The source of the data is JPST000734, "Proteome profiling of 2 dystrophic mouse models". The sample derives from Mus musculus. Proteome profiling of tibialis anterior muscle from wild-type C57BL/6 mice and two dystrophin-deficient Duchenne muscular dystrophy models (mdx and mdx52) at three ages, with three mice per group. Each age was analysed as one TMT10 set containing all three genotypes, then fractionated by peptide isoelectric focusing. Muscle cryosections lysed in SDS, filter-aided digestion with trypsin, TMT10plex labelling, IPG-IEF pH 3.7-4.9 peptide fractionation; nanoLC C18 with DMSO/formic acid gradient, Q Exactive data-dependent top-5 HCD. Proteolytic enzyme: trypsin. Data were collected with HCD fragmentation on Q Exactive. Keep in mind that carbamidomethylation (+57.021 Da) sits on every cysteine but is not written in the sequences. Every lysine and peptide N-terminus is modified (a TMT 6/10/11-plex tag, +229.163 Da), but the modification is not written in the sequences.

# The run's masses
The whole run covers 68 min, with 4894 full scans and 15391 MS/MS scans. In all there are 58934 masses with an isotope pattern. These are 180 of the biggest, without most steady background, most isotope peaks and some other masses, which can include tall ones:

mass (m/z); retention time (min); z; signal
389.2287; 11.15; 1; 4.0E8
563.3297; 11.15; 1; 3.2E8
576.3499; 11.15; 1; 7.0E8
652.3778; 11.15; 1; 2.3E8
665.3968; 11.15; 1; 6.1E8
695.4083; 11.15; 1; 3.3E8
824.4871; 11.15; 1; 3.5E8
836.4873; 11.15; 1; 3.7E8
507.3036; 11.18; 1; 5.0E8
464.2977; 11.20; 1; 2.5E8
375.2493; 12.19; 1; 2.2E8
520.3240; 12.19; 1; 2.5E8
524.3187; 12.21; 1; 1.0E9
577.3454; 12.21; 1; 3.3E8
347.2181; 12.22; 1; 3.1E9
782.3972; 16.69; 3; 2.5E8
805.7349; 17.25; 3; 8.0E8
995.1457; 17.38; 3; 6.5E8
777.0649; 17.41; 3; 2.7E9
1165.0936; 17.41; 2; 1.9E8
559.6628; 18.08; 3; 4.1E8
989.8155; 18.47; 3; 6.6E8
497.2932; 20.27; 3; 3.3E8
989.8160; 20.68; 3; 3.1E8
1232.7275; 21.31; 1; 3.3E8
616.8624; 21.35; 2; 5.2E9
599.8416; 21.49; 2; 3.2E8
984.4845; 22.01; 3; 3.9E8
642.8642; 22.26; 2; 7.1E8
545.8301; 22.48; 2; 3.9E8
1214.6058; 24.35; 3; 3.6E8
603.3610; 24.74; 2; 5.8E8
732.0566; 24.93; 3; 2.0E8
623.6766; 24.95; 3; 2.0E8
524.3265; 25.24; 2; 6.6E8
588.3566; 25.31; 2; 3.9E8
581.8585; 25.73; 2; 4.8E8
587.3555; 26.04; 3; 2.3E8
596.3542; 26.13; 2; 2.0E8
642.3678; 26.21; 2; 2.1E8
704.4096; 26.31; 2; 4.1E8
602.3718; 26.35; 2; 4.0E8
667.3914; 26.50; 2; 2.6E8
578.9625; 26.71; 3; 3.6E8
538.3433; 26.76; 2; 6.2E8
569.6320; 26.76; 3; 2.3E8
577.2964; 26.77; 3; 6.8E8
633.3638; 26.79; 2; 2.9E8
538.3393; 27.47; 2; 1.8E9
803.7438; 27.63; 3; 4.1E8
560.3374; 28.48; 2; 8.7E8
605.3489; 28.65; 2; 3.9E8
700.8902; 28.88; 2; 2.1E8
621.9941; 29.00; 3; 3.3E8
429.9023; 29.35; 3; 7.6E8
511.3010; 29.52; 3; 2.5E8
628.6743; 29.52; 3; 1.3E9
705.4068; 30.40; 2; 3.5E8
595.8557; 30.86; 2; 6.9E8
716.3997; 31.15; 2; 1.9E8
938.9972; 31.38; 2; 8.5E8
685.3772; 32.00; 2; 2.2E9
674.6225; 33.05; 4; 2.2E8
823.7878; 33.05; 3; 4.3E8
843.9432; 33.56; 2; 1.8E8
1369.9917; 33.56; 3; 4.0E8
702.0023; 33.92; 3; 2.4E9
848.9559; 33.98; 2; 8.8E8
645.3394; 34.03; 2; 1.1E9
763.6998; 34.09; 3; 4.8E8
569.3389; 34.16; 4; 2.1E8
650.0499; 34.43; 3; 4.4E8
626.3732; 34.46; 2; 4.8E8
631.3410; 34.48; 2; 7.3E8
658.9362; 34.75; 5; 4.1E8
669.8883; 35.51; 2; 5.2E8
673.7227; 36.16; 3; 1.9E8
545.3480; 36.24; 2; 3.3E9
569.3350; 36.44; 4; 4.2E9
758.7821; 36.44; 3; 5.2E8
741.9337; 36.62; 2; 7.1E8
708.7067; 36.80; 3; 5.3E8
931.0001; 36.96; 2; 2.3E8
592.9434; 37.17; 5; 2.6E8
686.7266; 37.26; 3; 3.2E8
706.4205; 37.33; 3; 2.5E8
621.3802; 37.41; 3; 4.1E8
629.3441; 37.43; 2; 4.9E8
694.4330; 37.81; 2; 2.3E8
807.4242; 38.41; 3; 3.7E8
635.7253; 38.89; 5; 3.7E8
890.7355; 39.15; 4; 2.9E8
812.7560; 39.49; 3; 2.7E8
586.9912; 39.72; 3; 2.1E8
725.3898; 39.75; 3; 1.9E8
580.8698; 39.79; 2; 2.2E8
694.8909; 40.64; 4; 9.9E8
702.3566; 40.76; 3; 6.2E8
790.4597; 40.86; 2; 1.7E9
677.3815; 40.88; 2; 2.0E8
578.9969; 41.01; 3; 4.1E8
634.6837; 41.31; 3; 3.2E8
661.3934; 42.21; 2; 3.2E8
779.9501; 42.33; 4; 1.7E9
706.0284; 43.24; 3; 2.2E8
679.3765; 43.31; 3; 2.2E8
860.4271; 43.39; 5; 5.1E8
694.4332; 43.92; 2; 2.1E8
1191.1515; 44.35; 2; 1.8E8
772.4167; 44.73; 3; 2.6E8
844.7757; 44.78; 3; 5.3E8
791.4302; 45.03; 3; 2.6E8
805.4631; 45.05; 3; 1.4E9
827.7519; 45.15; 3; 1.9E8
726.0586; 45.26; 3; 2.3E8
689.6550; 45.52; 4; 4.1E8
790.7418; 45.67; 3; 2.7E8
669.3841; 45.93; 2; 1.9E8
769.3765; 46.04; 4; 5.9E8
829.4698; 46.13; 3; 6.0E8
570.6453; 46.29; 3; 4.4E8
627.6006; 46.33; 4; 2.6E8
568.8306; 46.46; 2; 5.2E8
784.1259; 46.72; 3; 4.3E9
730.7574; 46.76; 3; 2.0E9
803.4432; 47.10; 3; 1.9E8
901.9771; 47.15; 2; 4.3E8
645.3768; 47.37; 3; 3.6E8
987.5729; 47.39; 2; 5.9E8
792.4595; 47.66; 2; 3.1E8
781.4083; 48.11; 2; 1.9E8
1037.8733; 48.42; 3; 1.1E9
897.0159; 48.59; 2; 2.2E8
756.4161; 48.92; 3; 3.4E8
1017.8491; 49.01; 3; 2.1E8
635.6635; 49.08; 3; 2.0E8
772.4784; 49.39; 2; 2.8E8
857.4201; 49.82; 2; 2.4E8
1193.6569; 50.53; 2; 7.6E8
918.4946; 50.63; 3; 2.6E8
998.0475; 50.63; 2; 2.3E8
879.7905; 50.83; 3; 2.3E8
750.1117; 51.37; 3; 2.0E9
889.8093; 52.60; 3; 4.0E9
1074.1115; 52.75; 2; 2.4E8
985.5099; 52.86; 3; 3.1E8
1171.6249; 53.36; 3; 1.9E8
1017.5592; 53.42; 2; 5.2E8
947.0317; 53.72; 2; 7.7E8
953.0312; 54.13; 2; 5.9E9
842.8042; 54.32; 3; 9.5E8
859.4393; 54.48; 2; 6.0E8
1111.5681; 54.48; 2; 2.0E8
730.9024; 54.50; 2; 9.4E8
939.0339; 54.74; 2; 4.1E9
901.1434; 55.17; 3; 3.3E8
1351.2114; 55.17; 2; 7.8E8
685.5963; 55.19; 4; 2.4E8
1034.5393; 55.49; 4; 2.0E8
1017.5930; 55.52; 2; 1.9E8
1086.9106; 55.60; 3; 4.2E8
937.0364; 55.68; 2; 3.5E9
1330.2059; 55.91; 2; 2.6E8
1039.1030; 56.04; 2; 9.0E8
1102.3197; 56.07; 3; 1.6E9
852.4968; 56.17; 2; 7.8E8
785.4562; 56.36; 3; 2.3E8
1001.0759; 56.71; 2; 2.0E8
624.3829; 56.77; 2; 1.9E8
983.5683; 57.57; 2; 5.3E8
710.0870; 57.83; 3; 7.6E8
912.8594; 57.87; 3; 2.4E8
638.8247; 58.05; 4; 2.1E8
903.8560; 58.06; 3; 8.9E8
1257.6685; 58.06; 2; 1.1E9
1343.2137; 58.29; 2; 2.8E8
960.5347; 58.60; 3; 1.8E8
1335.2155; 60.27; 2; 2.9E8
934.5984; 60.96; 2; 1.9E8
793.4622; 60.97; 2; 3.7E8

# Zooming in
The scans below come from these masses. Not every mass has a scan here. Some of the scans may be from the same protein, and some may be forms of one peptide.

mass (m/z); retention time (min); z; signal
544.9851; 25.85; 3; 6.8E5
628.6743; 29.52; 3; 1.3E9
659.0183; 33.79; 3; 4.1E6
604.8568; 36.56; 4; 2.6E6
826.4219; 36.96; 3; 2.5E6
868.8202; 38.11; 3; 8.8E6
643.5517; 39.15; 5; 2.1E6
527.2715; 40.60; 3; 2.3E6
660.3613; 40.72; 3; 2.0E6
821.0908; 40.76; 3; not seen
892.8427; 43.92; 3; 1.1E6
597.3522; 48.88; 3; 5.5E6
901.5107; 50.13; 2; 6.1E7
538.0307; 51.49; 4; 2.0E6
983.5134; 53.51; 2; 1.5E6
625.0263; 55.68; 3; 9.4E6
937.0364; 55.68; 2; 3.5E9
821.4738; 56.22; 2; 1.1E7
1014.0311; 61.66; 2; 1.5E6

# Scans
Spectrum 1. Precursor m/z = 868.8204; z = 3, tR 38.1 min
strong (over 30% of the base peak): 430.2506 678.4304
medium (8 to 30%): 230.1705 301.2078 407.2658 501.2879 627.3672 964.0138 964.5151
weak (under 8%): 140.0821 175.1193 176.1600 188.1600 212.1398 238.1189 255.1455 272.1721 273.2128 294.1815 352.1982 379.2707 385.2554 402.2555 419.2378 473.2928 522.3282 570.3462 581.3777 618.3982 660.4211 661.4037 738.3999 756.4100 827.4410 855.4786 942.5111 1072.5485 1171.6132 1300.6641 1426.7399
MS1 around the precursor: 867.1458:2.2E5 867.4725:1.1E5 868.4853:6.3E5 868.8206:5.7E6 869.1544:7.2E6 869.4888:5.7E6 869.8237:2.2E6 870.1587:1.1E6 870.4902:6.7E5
Possible identities:
* AEAPGTVSSAAEGPKDPPVLPR [99%]
Peak labels:
175.1193: y1
272.1721: y2
385.2554: y3
581.3777: y5
678.4304: y6
301.2078: b1
430.2506: b2
501.2879: b3
756.4100: b6
855.4786: b7
942.5111: b8
1171.6132: b11
1300.6641: b12
964.0138: b16++
255.1455: y2-NH3
661.4037: y6-NH3
738.3999: b6-H2O
273.2128: a1
402.2555: a2
473.2928: a3
294.1815: int PPV
407.2658: int PPVL
570.3462: int PKD
627.3672: int GPKD
230.1705: tag ion
964.5151: b16++ M+1

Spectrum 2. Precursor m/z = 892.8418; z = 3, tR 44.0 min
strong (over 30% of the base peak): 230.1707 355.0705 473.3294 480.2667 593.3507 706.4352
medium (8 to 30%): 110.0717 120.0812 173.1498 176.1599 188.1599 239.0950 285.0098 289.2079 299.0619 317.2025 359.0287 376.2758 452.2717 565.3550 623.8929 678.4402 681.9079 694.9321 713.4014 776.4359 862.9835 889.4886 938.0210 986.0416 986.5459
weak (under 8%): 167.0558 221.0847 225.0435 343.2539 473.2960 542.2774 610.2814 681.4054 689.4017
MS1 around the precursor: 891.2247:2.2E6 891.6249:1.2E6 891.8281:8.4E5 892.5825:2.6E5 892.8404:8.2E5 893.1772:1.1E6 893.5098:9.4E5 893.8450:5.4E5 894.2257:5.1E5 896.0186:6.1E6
Possible identities:
* SYLLPPAQTDDKISSEPK [99%]
Peak labels:
376.2758: y1
473.3294: y2
689.4017: y4
776.4359: y5
623.8929: y7++
681.4054: y8++
986.0416: y14++
317.2025: b1
480.2667: b2
593.3507: b3
706.4352: b4
289.2079: a1
452.2717: a2
565.3550: a3
678.4402: a4
473.2960: int DK
610.2814: int PPAQTD
230.1707: tag ion
681.9079: y8++ M+1
986.5459: y14++ M+1

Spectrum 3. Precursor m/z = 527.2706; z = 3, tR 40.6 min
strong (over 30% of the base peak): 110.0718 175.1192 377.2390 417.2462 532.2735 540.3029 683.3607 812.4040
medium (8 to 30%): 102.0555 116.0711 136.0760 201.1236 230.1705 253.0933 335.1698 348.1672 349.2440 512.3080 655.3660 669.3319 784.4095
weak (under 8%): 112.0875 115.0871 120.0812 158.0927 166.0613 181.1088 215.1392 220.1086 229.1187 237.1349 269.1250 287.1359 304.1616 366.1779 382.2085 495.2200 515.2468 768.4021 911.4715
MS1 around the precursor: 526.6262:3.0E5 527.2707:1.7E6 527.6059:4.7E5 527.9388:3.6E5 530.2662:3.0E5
Possible identities:
* FYE[Methyl]EVHDLER [90%]
Peak labels:
175.1192: y1
304.1616: y2
417.2462: y3
532.2735: y4
669.3319: y5
335.1698: y5++
768.4021: y6
377.2390: b1
540.3029: b2
683.3607: b3
812.4040: b4
911.4715: b5
158.0927: y1-NH3
287.1359: y2-NH3
515.2468: y4-NH3
349.2440: a1
512.3080: a2
655.3660: a3
784.4095: a4
201.1236: int EV-CO
229.1187: int EV
237.1349: int VH
253.0933: int HD
348.1672: int EVH-H2O
366.1779: int EVH
495.2200: int HDLE
102.0555: imm(E)
110.0718: imm(H)
112.0875: imm(R-NH3)
120.0812: imm(F)
136.0760: imm(Y)
230.1705: tag ion

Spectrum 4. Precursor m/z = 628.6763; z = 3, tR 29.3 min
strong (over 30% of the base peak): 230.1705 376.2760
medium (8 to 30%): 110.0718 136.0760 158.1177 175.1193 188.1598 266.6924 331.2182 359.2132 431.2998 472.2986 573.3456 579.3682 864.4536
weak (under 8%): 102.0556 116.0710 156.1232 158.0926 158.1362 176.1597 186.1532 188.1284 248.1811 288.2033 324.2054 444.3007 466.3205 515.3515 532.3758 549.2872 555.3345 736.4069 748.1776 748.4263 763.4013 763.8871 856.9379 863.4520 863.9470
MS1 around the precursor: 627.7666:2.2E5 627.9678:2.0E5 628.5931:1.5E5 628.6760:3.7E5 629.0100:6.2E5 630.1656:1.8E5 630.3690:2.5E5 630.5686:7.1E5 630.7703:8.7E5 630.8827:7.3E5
Possible identities: no confident match

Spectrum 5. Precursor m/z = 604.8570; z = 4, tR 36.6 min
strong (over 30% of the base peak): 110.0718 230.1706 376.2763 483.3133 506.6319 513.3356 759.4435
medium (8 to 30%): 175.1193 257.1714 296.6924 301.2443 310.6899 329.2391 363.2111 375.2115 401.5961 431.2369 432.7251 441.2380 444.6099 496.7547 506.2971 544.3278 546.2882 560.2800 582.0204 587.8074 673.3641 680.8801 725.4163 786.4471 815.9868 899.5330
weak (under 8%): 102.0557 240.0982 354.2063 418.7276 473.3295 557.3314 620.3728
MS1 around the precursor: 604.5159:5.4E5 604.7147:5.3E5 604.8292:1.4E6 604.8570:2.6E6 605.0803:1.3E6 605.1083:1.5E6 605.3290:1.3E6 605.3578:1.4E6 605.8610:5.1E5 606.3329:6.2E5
Possible identities:
* KEKEEADLLLEQQR [99%]
Peak labels:
175.1193: y1
431.2369: y3
560.2800: y4
673.3641: y5
786.4471: y6
899.5330: y7
401.5961: b4+++
444.6099: b5+++
759.4435: b7++
506.6319: b7+++
815.9868: b8++
544.3278: b8+++
582.0204: b9+++
102.0557: imm(E)
230.1706: tag ion

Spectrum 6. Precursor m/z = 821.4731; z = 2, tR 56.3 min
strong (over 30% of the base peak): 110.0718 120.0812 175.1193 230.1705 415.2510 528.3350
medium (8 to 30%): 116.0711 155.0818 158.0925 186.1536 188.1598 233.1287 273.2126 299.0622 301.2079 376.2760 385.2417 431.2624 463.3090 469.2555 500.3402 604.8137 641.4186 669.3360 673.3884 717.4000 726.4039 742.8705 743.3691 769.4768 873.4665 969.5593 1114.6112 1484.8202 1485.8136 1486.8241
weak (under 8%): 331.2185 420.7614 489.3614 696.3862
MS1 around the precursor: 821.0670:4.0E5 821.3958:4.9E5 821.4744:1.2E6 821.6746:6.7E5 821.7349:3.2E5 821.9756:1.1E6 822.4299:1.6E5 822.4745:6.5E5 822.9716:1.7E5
Possible identities:
* ANLLQAEVE[Methyl]E[Methyl]LR [90%]
Peak labels:
175.1193: y1
431.2624: y3
673.3884: y5
873.4665: y7
1114.6112: y9
301.2079: b1
415.2510: b2
528.3350: b3
641.4186: b4
769.4768: b5
969.5593: b7
158.0925: y1-NH3
273.2126: a1
500.3402: a3
230.1705: tag ion

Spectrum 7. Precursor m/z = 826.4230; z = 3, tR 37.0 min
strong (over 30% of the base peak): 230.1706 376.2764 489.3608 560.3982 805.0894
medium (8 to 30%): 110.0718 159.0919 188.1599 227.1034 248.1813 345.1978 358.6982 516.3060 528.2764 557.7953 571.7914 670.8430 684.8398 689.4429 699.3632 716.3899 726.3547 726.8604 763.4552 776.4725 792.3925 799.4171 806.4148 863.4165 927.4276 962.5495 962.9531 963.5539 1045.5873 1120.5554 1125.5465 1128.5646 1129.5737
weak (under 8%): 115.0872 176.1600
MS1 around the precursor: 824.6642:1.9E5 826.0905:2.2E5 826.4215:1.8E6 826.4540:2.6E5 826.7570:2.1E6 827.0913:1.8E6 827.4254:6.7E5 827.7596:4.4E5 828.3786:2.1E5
Possible identities:
* DNTRPGANSPEM[Oxidation]WSEAIK [99%]
Peak labels:
376.2764: y1
489.3608: y2
560.3982: y3
689.4429: y4
776.4725: y5
962.5495: y6
345.1978: b1
716.3899: b4
358.6982: b4++
528.2764: b8++
571.7914: b9++
684.8398: b11++
1045.5873: y7-CH4SO
699.3632: b4-NH3
1125.5465: b9-NH3
805.0894: precursor-CH4SO+++
227.1034: int PE
159.0919: imm(W)
230.1706: tag ion

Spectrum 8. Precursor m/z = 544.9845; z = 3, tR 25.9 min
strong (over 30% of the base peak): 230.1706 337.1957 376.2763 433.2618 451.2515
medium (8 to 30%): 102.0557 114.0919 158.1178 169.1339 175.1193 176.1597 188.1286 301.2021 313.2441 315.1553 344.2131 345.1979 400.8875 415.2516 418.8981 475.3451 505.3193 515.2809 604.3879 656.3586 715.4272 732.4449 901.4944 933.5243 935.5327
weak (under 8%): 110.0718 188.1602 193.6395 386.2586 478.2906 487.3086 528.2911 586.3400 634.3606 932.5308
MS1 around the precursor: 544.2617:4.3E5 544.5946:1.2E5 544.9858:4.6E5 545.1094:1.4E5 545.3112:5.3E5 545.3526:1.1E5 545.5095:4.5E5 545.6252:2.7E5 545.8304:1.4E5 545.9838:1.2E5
Possible identities:
* RATDLDQEVK [99%]
Peak labels:
376.2763: y1
475.3451: y2
604.3879: y3
732.4449: y4
193.6395: b1++
337.1957: b4++
901.4944: b6
451.2515: b6++
515.2809: b7++
715.4272: y4-NH3
656.3586: b4-NH3
102.0557: imm(E)
230.1706: tag ion

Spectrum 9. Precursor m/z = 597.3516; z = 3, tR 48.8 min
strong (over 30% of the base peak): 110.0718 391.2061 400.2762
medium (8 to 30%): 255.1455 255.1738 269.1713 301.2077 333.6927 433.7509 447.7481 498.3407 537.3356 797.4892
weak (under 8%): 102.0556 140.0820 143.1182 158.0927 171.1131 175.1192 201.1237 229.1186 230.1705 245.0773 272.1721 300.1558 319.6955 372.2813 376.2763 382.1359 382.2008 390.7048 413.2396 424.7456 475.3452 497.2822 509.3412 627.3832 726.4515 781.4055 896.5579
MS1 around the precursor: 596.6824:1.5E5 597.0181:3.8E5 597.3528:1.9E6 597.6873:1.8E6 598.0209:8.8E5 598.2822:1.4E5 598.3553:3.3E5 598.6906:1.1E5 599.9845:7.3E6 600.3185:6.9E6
Possible identities:
* AVHEDIVAVELLPR [99%]
Peak labels:
175.1192: y1
272.1721: y2
498.3407: y4
627.3832: y5
726.4515: y6
797.4892: y7
896.5579: y8
301.2077: b1
400.2762: b2
537.3356: b3
269.1713: b3++
333.6927: b4++
781.4055: b5
391.2061: b5++
447.7481: b6++
497.2822: b7++
158.0927: y1-NH3
255.1455: y2-NH3
382.2008: b5-H2O++
372.2813: a2
509.3412: a3
143.1182: int VA-CO
171.1131: int VA
201.1237: int DI-CO
229.1186: int DI
245.0773: int ED
300.1558: int AVE
382.1359: int HED
413.2396: int AVEL
102.0556: imm(E)
110.0718: imm(H)
230.1705: tag ion

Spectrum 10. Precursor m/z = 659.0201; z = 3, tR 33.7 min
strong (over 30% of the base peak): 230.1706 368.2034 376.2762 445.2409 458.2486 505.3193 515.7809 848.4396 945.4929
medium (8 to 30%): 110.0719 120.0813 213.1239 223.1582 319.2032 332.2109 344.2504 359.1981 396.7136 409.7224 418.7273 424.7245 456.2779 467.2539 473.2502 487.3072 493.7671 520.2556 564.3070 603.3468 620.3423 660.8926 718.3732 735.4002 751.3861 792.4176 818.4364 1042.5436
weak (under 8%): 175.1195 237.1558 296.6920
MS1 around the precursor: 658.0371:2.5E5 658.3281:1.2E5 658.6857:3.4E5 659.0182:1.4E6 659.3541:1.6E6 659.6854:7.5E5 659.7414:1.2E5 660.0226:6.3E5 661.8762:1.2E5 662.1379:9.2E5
Possible identities:
* RSFDTPPPPMDEK [99%]
Peak labels:
376.2762: y1
505.3193: y2
620.3423: y3
751.3861: y4
848.4396: y5
424.7245: y5++
945.4929: y6
473.2502: y6++
1042.5436: y7
237.1558: b2++
735.4002: b4
368.2034: b4++
418.7273: b5++
467.2539: b6++
515.7809: b7++
564.3070: b8++
487.3072: y2-H2O
456.2779: b2-NH3
603.3468: b3-NH3
718.3732: b4-NH3
359.1981: b4-H2O++
818.4364: b5-H2O
409.7224: b5-H2O++
458.2486: b6-H2O++
520.2556: int PPPPM
120.0813: imm(F)
230.1706: tag ion

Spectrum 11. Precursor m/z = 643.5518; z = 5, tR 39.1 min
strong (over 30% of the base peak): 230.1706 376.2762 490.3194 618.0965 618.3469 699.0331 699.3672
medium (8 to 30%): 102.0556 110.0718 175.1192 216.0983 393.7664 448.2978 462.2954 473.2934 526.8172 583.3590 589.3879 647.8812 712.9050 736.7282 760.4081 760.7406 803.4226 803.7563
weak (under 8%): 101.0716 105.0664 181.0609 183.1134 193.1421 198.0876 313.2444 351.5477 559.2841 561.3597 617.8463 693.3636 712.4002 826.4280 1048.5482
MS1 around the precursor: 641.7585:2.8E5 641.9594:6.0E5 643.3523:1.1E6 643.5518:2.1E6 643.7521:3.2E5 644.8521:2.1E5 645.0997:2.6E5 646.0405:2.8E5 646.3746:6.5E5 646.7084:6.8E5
Possible identities:
* KAQHELEEAEERADIAESQVNK isolated at M+2 [99%]
Peak labels:
376.2762: y1
490.3194: y2
589.3879: y3
393.7664: b3++
462.2954: b4++
526.8172: b5++
351.5477: b5+++
583.3590: b6++
647.8812: b7++
712.4002: b8++
699.0331: b14+++
736.7282: b15+++
760.4081: b16+++
803.4226: b17+++
473.2934: y2-NH3
198.0876: int SQ-H2O
216.0983: int SQ
101.0716: imm(Q)
102.0556: imm(E)
110.0718: imm(H)
230.1706: tag ion
699.3672: b14+++ M+1
712.9050: b8++ M+1
760.7406: b16+++ M+1
803.7563: b17+++ M+1

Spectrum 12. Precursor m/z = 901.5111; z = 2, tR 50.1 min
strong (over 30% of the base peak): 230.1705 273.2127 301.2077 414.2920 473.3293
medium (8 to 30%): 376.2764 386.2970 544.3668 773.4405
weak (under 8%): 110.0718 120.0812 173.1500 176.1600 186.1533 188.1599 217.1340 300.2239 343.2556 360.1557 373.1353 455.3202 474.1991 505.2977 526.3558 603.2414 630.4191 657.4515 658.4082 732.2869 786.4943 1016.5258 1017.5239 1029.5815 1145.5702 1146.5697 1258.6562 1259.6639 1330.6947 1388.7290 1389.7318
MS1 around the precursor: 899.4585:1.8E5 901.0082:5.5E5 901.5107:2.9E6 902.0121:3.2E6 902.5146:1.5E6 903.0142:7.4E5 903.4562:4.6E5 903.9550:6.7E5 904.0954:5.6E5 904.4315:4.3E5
Possible identities:
* LPFWNEEIAPK [90%]
Peak labels:
376.2764: y1
473.3293: y2
544.3668: y3
657.4515: y4
786.4943: y5
1029.5815: y7
343.2556: b1
1145.5702: b7
1258.6562: b8
455.3202: y2-H2O
526.3558: y3-H2O
373.1353: int NEE
120.0812: imm(F)
230.1705: tag ion
1146.5697: b7 M+1
1259.6639: b8 M+1

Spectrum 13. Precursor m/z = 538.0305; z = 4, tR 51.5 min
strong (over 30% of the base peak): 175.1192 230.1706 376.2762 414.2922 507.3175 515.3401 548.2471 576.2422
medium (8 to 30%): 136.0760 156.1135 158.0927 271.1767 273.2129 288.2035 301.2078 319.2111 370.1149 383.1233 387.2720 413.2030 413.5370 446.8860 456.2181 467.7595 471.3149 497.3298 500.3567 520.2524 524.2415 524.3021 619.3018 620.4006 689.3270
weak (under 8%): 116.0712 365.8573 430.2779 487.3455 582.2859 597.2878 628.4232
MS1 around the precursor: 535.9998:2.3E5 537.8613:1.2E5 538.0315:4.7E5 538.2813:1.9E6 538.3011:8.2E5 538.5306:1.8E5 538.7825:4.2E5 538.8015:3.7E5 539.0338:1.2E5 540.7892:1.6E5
Possible identities:
* ALTLPGSSENEYIMK, carrying a potassium ion in place of a proton (+37.956 Da) at an undetermined site [90%]
Peak labels:
376.2762: y1
507.3175: y2
620.4006: y3
301.2078: b1
414.2922: b2
515.3401: b3
628.4232: b4
497.3298: b3-H2O
273.2129: a1
487.3455: a3
136.0760: imm(Y)
230.1706: tag ion

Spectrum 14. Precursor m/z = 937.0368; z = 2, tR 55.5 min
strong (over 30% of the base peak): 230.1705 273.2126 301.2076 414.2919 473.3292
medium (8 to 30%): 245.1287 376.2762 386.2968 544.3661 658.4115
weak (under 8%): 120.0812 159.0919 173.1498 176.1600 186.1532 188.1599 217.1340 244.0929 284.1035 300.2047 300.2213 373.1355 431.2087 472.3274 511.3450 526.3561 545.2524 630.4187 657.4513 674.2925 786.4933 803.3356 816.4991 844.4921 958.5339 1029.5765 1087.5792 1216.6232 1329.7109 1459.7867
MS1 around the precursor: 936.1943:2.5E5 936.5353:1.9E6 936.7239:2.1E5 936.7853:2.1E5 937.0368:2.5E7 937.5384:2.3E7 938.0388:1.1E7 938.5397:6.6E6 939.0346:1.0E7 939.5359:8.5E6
Against scan 12, the neutral mass is about 71.05 Da heavier. Shared peaks include scan 12's y1, y2, y3, y4, y5 and y7. Shifted by that mass: that scan's b7 to 1216.6232 (b8 here), b8 to 1329.7109 (b9 here).
Possible identities:
* ALPFWNEEIAPK [99%]
Peak labels:
376.2762: y1
473.3292: y2
544.3661: y3
657.4513: y4
786.4933: y5
1029.5765: y7
1459.7867: y10
301.2076: b1
414.2919: b2
511.3450: b3
658.4115: b4
844.4921: b5
958.5339: b6
1087.5792: b7
1216.6232: b8
1329.7109: b9
526.3561: y3-H2O
273.2126: a1
386.2968: a2
630.4187: a4
816.4991: a5
217.1340: int PF-CO
244.0929: int NE
245.1287: int PF
373.1355: int NEE
431.2087: int PFW
545.2524: int PFWN
674.2925: int PFWNE
803.3356: int PFWNEE
120.0812: imm(F)
159.0919: imm(W)
230.1705: tag ion

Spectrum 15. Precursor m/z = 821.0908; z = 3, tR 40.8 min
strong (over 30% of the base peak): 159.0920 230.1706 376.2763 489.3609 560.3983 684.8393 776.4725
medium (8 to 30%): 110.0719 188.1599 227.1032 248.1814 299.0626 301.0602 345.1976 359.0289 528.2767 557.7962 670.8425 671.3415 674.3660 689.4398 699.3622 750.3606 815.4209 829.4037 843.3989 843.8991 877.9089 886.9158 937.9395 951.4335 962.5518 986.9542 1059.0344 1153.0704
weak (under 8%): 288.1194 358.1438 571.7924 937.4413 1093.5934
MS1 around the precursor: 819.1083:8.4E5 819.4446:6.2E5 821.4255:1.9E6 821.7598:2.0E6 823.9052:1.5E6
Against scan 7, this peptide measures about 16.00 Da lighter. The peaks in common include scan 7's b9++, b11++, y1, y2, y3, y4, y5 and y6.
Possible identities:
* DNTRPGANSPEMWSEAIK [99%]
Peak labels:
376.2763: y1
489.3609: y2
560.3983: y3
689.4398: y4
776.4725: y5
962.5518: y6
1093.5934: y7
1059.0344: y17++
345.1976: b1
528.2767: b8++
571.7924: b9++
684.8393: b11++
750.3606: b12++
843.3989: b13++
886.9158: b14++
951.4335: b15++
986.9542: b16++
699.3622: b4-NH3
877.9089: b14-H2O++
815.4209: precursor-NH3+++
227.1032: int PE
288.1194: int SEA
358.1438: int PEM
159.0920: imm(W)
230.1706: tag ion
843.8991: b13++ M+1

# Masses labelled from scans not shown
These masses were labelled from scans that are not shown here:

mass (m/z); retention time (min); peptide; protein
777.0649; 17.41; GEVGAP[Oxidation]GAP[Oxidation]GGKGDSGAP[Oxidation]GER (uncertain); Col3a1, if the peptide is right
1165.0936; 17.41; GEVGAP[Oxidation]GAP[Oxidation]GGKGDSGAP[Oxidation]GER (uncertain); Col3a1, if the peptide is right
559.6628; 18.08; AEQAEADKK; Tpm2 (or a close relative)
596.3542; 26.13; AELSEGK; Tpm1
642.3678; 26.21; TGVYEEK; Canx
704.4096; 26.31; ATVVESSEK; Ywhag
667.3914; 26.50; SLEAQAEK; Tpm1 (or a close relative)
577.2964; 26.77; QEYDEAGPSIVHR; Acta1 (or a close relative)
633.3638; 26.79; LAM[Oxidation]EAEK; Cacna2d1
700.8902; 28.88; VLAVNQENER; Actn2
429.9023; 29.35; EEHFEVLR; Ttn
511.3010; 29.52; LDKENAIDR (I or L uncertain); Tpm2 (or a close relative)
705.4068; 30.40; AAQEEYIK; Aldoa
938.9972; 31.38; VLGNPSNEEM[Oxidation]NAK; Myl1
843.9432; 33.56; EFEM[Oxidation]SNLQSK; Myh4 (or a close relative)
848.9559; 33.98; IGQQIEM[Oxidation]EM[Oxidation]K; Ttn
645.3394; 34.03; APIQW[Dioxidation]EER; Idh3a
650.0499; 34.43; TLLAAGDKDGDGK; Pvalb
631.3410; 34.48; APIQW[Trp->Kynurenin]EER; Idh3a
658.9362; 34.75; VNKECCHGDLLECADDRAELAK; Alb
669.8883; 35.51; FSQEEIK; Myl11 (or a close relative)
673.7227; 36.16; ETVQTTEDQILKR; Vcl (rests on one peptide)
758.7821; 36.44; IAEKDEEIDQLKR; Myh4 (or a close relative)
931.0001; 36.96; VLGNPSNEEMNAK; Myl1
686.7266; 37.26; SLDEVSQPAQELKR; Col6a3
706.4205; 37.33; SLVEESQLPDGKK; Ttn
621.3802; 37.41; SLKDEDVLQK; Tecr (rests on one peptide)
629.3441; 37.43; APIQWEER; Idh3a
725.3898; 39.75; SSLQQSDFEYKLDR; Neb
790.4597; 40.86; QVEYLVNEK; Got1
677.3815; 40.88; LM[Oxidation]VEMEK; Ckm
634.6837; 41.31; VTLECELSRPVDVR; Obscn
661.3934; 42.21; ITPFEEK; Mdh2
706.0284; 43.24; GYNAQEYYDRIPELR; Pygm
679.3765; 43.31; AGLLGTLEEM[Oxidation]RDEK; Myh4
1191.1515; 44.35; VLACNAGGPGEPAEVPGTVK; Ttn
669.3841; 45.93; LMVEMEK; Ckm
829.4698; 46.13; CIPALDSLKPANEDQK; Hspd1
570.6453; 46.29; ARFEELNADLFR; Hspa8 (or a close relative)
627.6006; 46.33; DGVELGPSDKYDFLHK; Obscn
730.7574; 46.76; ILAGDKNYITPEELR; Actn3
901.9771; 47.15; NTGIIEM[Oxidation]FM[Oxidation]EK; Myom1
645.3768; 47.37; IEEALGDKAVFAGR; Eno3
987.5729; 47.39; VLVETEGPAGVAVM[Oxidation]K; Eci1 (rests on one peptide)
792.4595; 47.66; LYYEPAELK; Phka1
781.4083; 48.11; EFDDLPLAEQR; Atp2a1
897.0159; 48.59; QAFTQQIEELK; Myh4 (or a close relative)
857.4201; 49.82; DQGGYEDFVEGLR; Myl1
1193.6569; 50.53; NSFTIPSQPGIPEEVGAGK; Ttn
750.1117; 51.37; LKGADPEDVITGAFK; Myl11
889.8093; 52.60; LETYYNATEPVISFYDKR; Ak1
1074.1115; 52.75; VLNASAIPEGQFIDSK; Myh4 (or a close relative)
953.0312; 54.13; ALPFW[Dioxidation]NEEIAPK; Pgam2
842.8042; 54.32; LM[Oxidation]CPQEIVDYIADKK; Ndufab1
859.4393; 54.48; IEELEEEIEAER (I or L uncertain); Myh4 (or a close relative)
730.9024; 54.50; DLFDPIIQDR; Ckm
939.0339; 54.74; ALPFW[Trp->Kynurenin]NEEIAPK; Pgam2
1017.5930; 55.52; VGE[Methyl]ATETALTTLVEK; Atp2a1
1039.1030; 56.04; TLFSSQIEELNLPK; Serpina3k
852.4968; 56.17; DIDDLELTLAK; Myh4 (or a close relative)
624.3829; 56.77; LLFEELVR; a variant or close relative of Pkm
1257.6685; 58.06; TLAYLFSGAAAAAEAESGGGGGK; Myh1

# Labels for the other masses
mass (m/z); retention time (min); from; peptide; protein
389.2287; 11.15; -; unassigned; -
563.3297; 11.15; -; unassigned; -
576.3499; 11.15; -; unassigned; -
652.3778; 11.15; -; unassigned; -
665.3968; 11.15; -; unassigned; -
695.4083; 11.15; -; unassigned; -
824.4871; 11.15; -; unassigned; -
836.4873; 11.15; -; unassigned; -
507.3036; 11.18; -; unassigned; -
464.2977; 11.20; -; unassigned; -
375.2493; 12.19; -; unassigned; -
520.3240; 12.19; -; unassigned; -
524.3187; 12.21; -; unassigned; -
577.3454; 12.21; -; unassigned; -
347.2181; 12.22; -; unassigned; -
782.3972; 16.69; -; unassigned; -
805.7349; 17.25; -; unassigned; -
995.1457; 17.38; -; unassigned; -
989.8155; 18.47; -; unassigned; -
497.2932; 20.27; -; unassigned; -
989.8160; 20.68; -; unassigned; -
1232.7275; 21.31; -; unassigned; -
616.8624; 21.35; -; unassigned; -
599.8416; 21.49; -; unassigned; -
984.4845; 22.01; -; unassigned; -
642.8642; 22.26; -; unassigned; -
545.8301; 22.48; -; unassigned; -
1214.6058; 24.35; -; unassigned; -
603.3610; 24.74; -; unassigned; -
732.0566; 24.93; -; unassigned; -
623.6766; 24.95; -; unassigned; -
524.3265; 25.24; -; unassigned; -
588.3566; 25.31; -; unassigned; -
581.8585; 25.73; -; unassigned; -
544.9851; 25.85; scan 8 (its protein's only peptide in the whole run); RATDLDQEVK; Cand2 (rests on one peptide)
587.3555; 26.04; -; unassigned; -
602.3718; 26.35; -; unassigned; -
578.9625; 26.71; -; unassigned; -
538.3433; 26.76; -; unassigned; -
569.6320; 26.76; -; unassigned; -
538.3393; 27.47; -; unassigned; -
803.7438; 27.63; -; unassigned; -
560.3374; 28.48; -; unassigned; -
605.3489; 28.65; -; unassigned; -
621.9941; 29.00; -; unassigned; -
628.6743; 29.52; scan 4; unassigned; -
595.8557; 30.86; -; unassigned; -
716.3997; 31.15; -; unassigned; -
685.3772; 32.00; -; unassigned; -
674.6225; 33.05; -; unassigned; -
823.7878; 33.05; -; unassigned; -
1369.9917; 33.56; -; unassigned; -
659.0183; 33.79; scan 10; RSFDTPPPPMDEK; Pgam2
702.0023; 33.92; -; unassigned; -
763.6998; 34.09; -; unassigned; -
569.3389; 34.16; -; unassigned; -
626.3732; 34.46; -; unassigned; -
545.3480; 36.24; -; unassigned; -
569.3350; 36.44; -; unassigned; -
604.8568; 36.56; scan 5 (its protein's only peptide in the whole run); KEKEEADLLLEQQR; Kif1c (or a close relative) (rests on one peptide)
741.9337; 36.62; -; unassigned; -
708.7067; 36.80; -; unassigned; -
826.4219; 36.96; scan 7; DNTRPGANSPEM[Oxidation]WSEAIK; Ddx1
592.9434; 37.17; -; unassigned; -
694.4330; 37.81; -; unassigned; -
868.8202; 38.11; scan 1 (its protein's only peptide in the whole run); AEAPGTVSSAAEGPKDPPVLPR; Nudcd3 (rests on one peptide)
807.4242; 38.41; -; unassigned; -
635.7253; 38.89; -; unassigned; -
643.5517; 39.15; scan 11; KAQHELEEAEERADIAESQVNK isolated at M+2; Myh3
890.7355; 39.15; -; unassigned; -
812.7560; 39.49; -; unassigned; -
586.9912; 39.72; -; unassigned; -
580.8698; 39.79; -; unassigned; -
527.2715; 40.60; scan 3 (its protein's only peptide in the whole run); FYE[Methyl]EVHDLER; Nap1l4 (or a close relative) (rests on one peptide)
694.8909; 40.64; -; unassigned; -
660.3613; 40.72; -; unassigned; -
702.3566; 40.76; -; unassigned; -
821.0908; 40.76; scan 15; DNTRPGANSPEMWSEAIK; Ddx1
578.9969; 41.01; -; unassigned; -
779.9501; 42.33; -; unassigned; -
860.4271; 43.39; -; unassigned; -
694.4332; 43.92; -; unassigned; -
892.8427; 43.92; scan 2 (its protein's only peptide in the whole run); SYLLPPAQTDDKISSEPK; Mtmr10 (rests on one peptide)
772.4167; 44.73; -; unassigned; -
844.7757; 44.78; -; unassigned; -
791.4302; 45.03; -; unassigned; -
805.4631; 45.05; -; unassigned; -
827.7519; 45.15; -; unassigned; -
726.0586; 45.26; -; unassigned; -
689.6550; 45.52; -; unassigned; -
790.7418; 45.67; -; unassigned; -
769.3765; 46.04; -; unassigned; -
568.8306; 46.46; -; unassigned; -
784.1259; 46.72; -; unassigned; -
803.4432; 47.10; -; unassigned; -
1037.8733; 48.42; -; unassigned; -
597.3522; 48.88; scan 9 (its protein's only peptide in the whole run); AVHEDIVAVELLPR; Dis3 (rests on one peptide)
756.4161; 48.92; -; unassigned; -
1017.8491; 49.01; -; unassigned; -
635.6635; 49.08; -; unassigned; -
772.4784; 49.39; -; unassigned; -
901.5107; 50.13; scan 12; LPFWNEEIAPK; Pgam2
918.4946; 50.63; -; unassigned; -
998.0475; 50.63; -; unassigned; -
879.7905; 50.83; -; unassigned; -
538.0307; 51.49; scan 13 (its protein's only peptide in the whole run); ALTLPGSSENEYIMK + a potassium ion in place of a proton (+37.956 Da) (site open); Cse1l (rests on one peptide)
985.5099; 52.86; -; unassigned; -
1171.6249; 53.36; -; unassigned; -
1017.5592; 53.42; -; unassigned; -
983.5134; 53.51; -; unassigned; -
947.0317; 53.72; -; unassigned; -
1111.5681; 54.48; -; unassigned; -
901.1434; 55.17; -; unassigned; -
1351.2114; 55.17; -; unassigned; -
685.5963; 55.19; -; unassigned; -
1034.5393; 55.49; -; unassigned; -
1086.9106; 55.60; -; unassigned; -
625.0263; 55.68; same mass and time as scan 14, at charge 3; ALPFWNEEIAPK; Pgam2
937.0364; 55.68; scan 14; ALPFWNEEIAPK; Pgam2
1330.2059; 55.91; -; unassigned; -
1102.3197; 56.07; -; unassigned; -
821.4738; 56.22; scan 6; ANLLQAEVE[Methyl]E[Methyl]LR; Myh3
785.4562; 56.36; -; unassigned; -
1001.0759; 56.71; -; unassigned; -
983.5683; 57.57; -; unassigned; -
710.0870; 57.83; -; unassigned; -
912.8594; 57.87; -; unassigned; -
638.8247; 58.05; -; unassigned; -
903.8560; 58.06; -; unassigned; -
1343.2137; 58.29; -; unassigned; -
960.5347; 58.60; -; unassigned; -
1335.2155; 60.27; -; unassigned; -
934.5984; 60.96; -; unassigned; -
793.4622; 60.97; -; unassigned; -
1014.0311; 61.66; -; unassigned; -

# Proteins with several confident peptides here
- Scans 6 and 11: 2 peptides of Myosin-3 (Myh3, P13541). These scans cover residues 1679-1690 and 1899-1920 of its 1940 residues.
- Scans 10, 12 and 14: 3 peptides of Phosphoglycerate mutase 2 (Pgam2, O70250). These scans cover residues 117-129 and 163-174 of its 253 residues.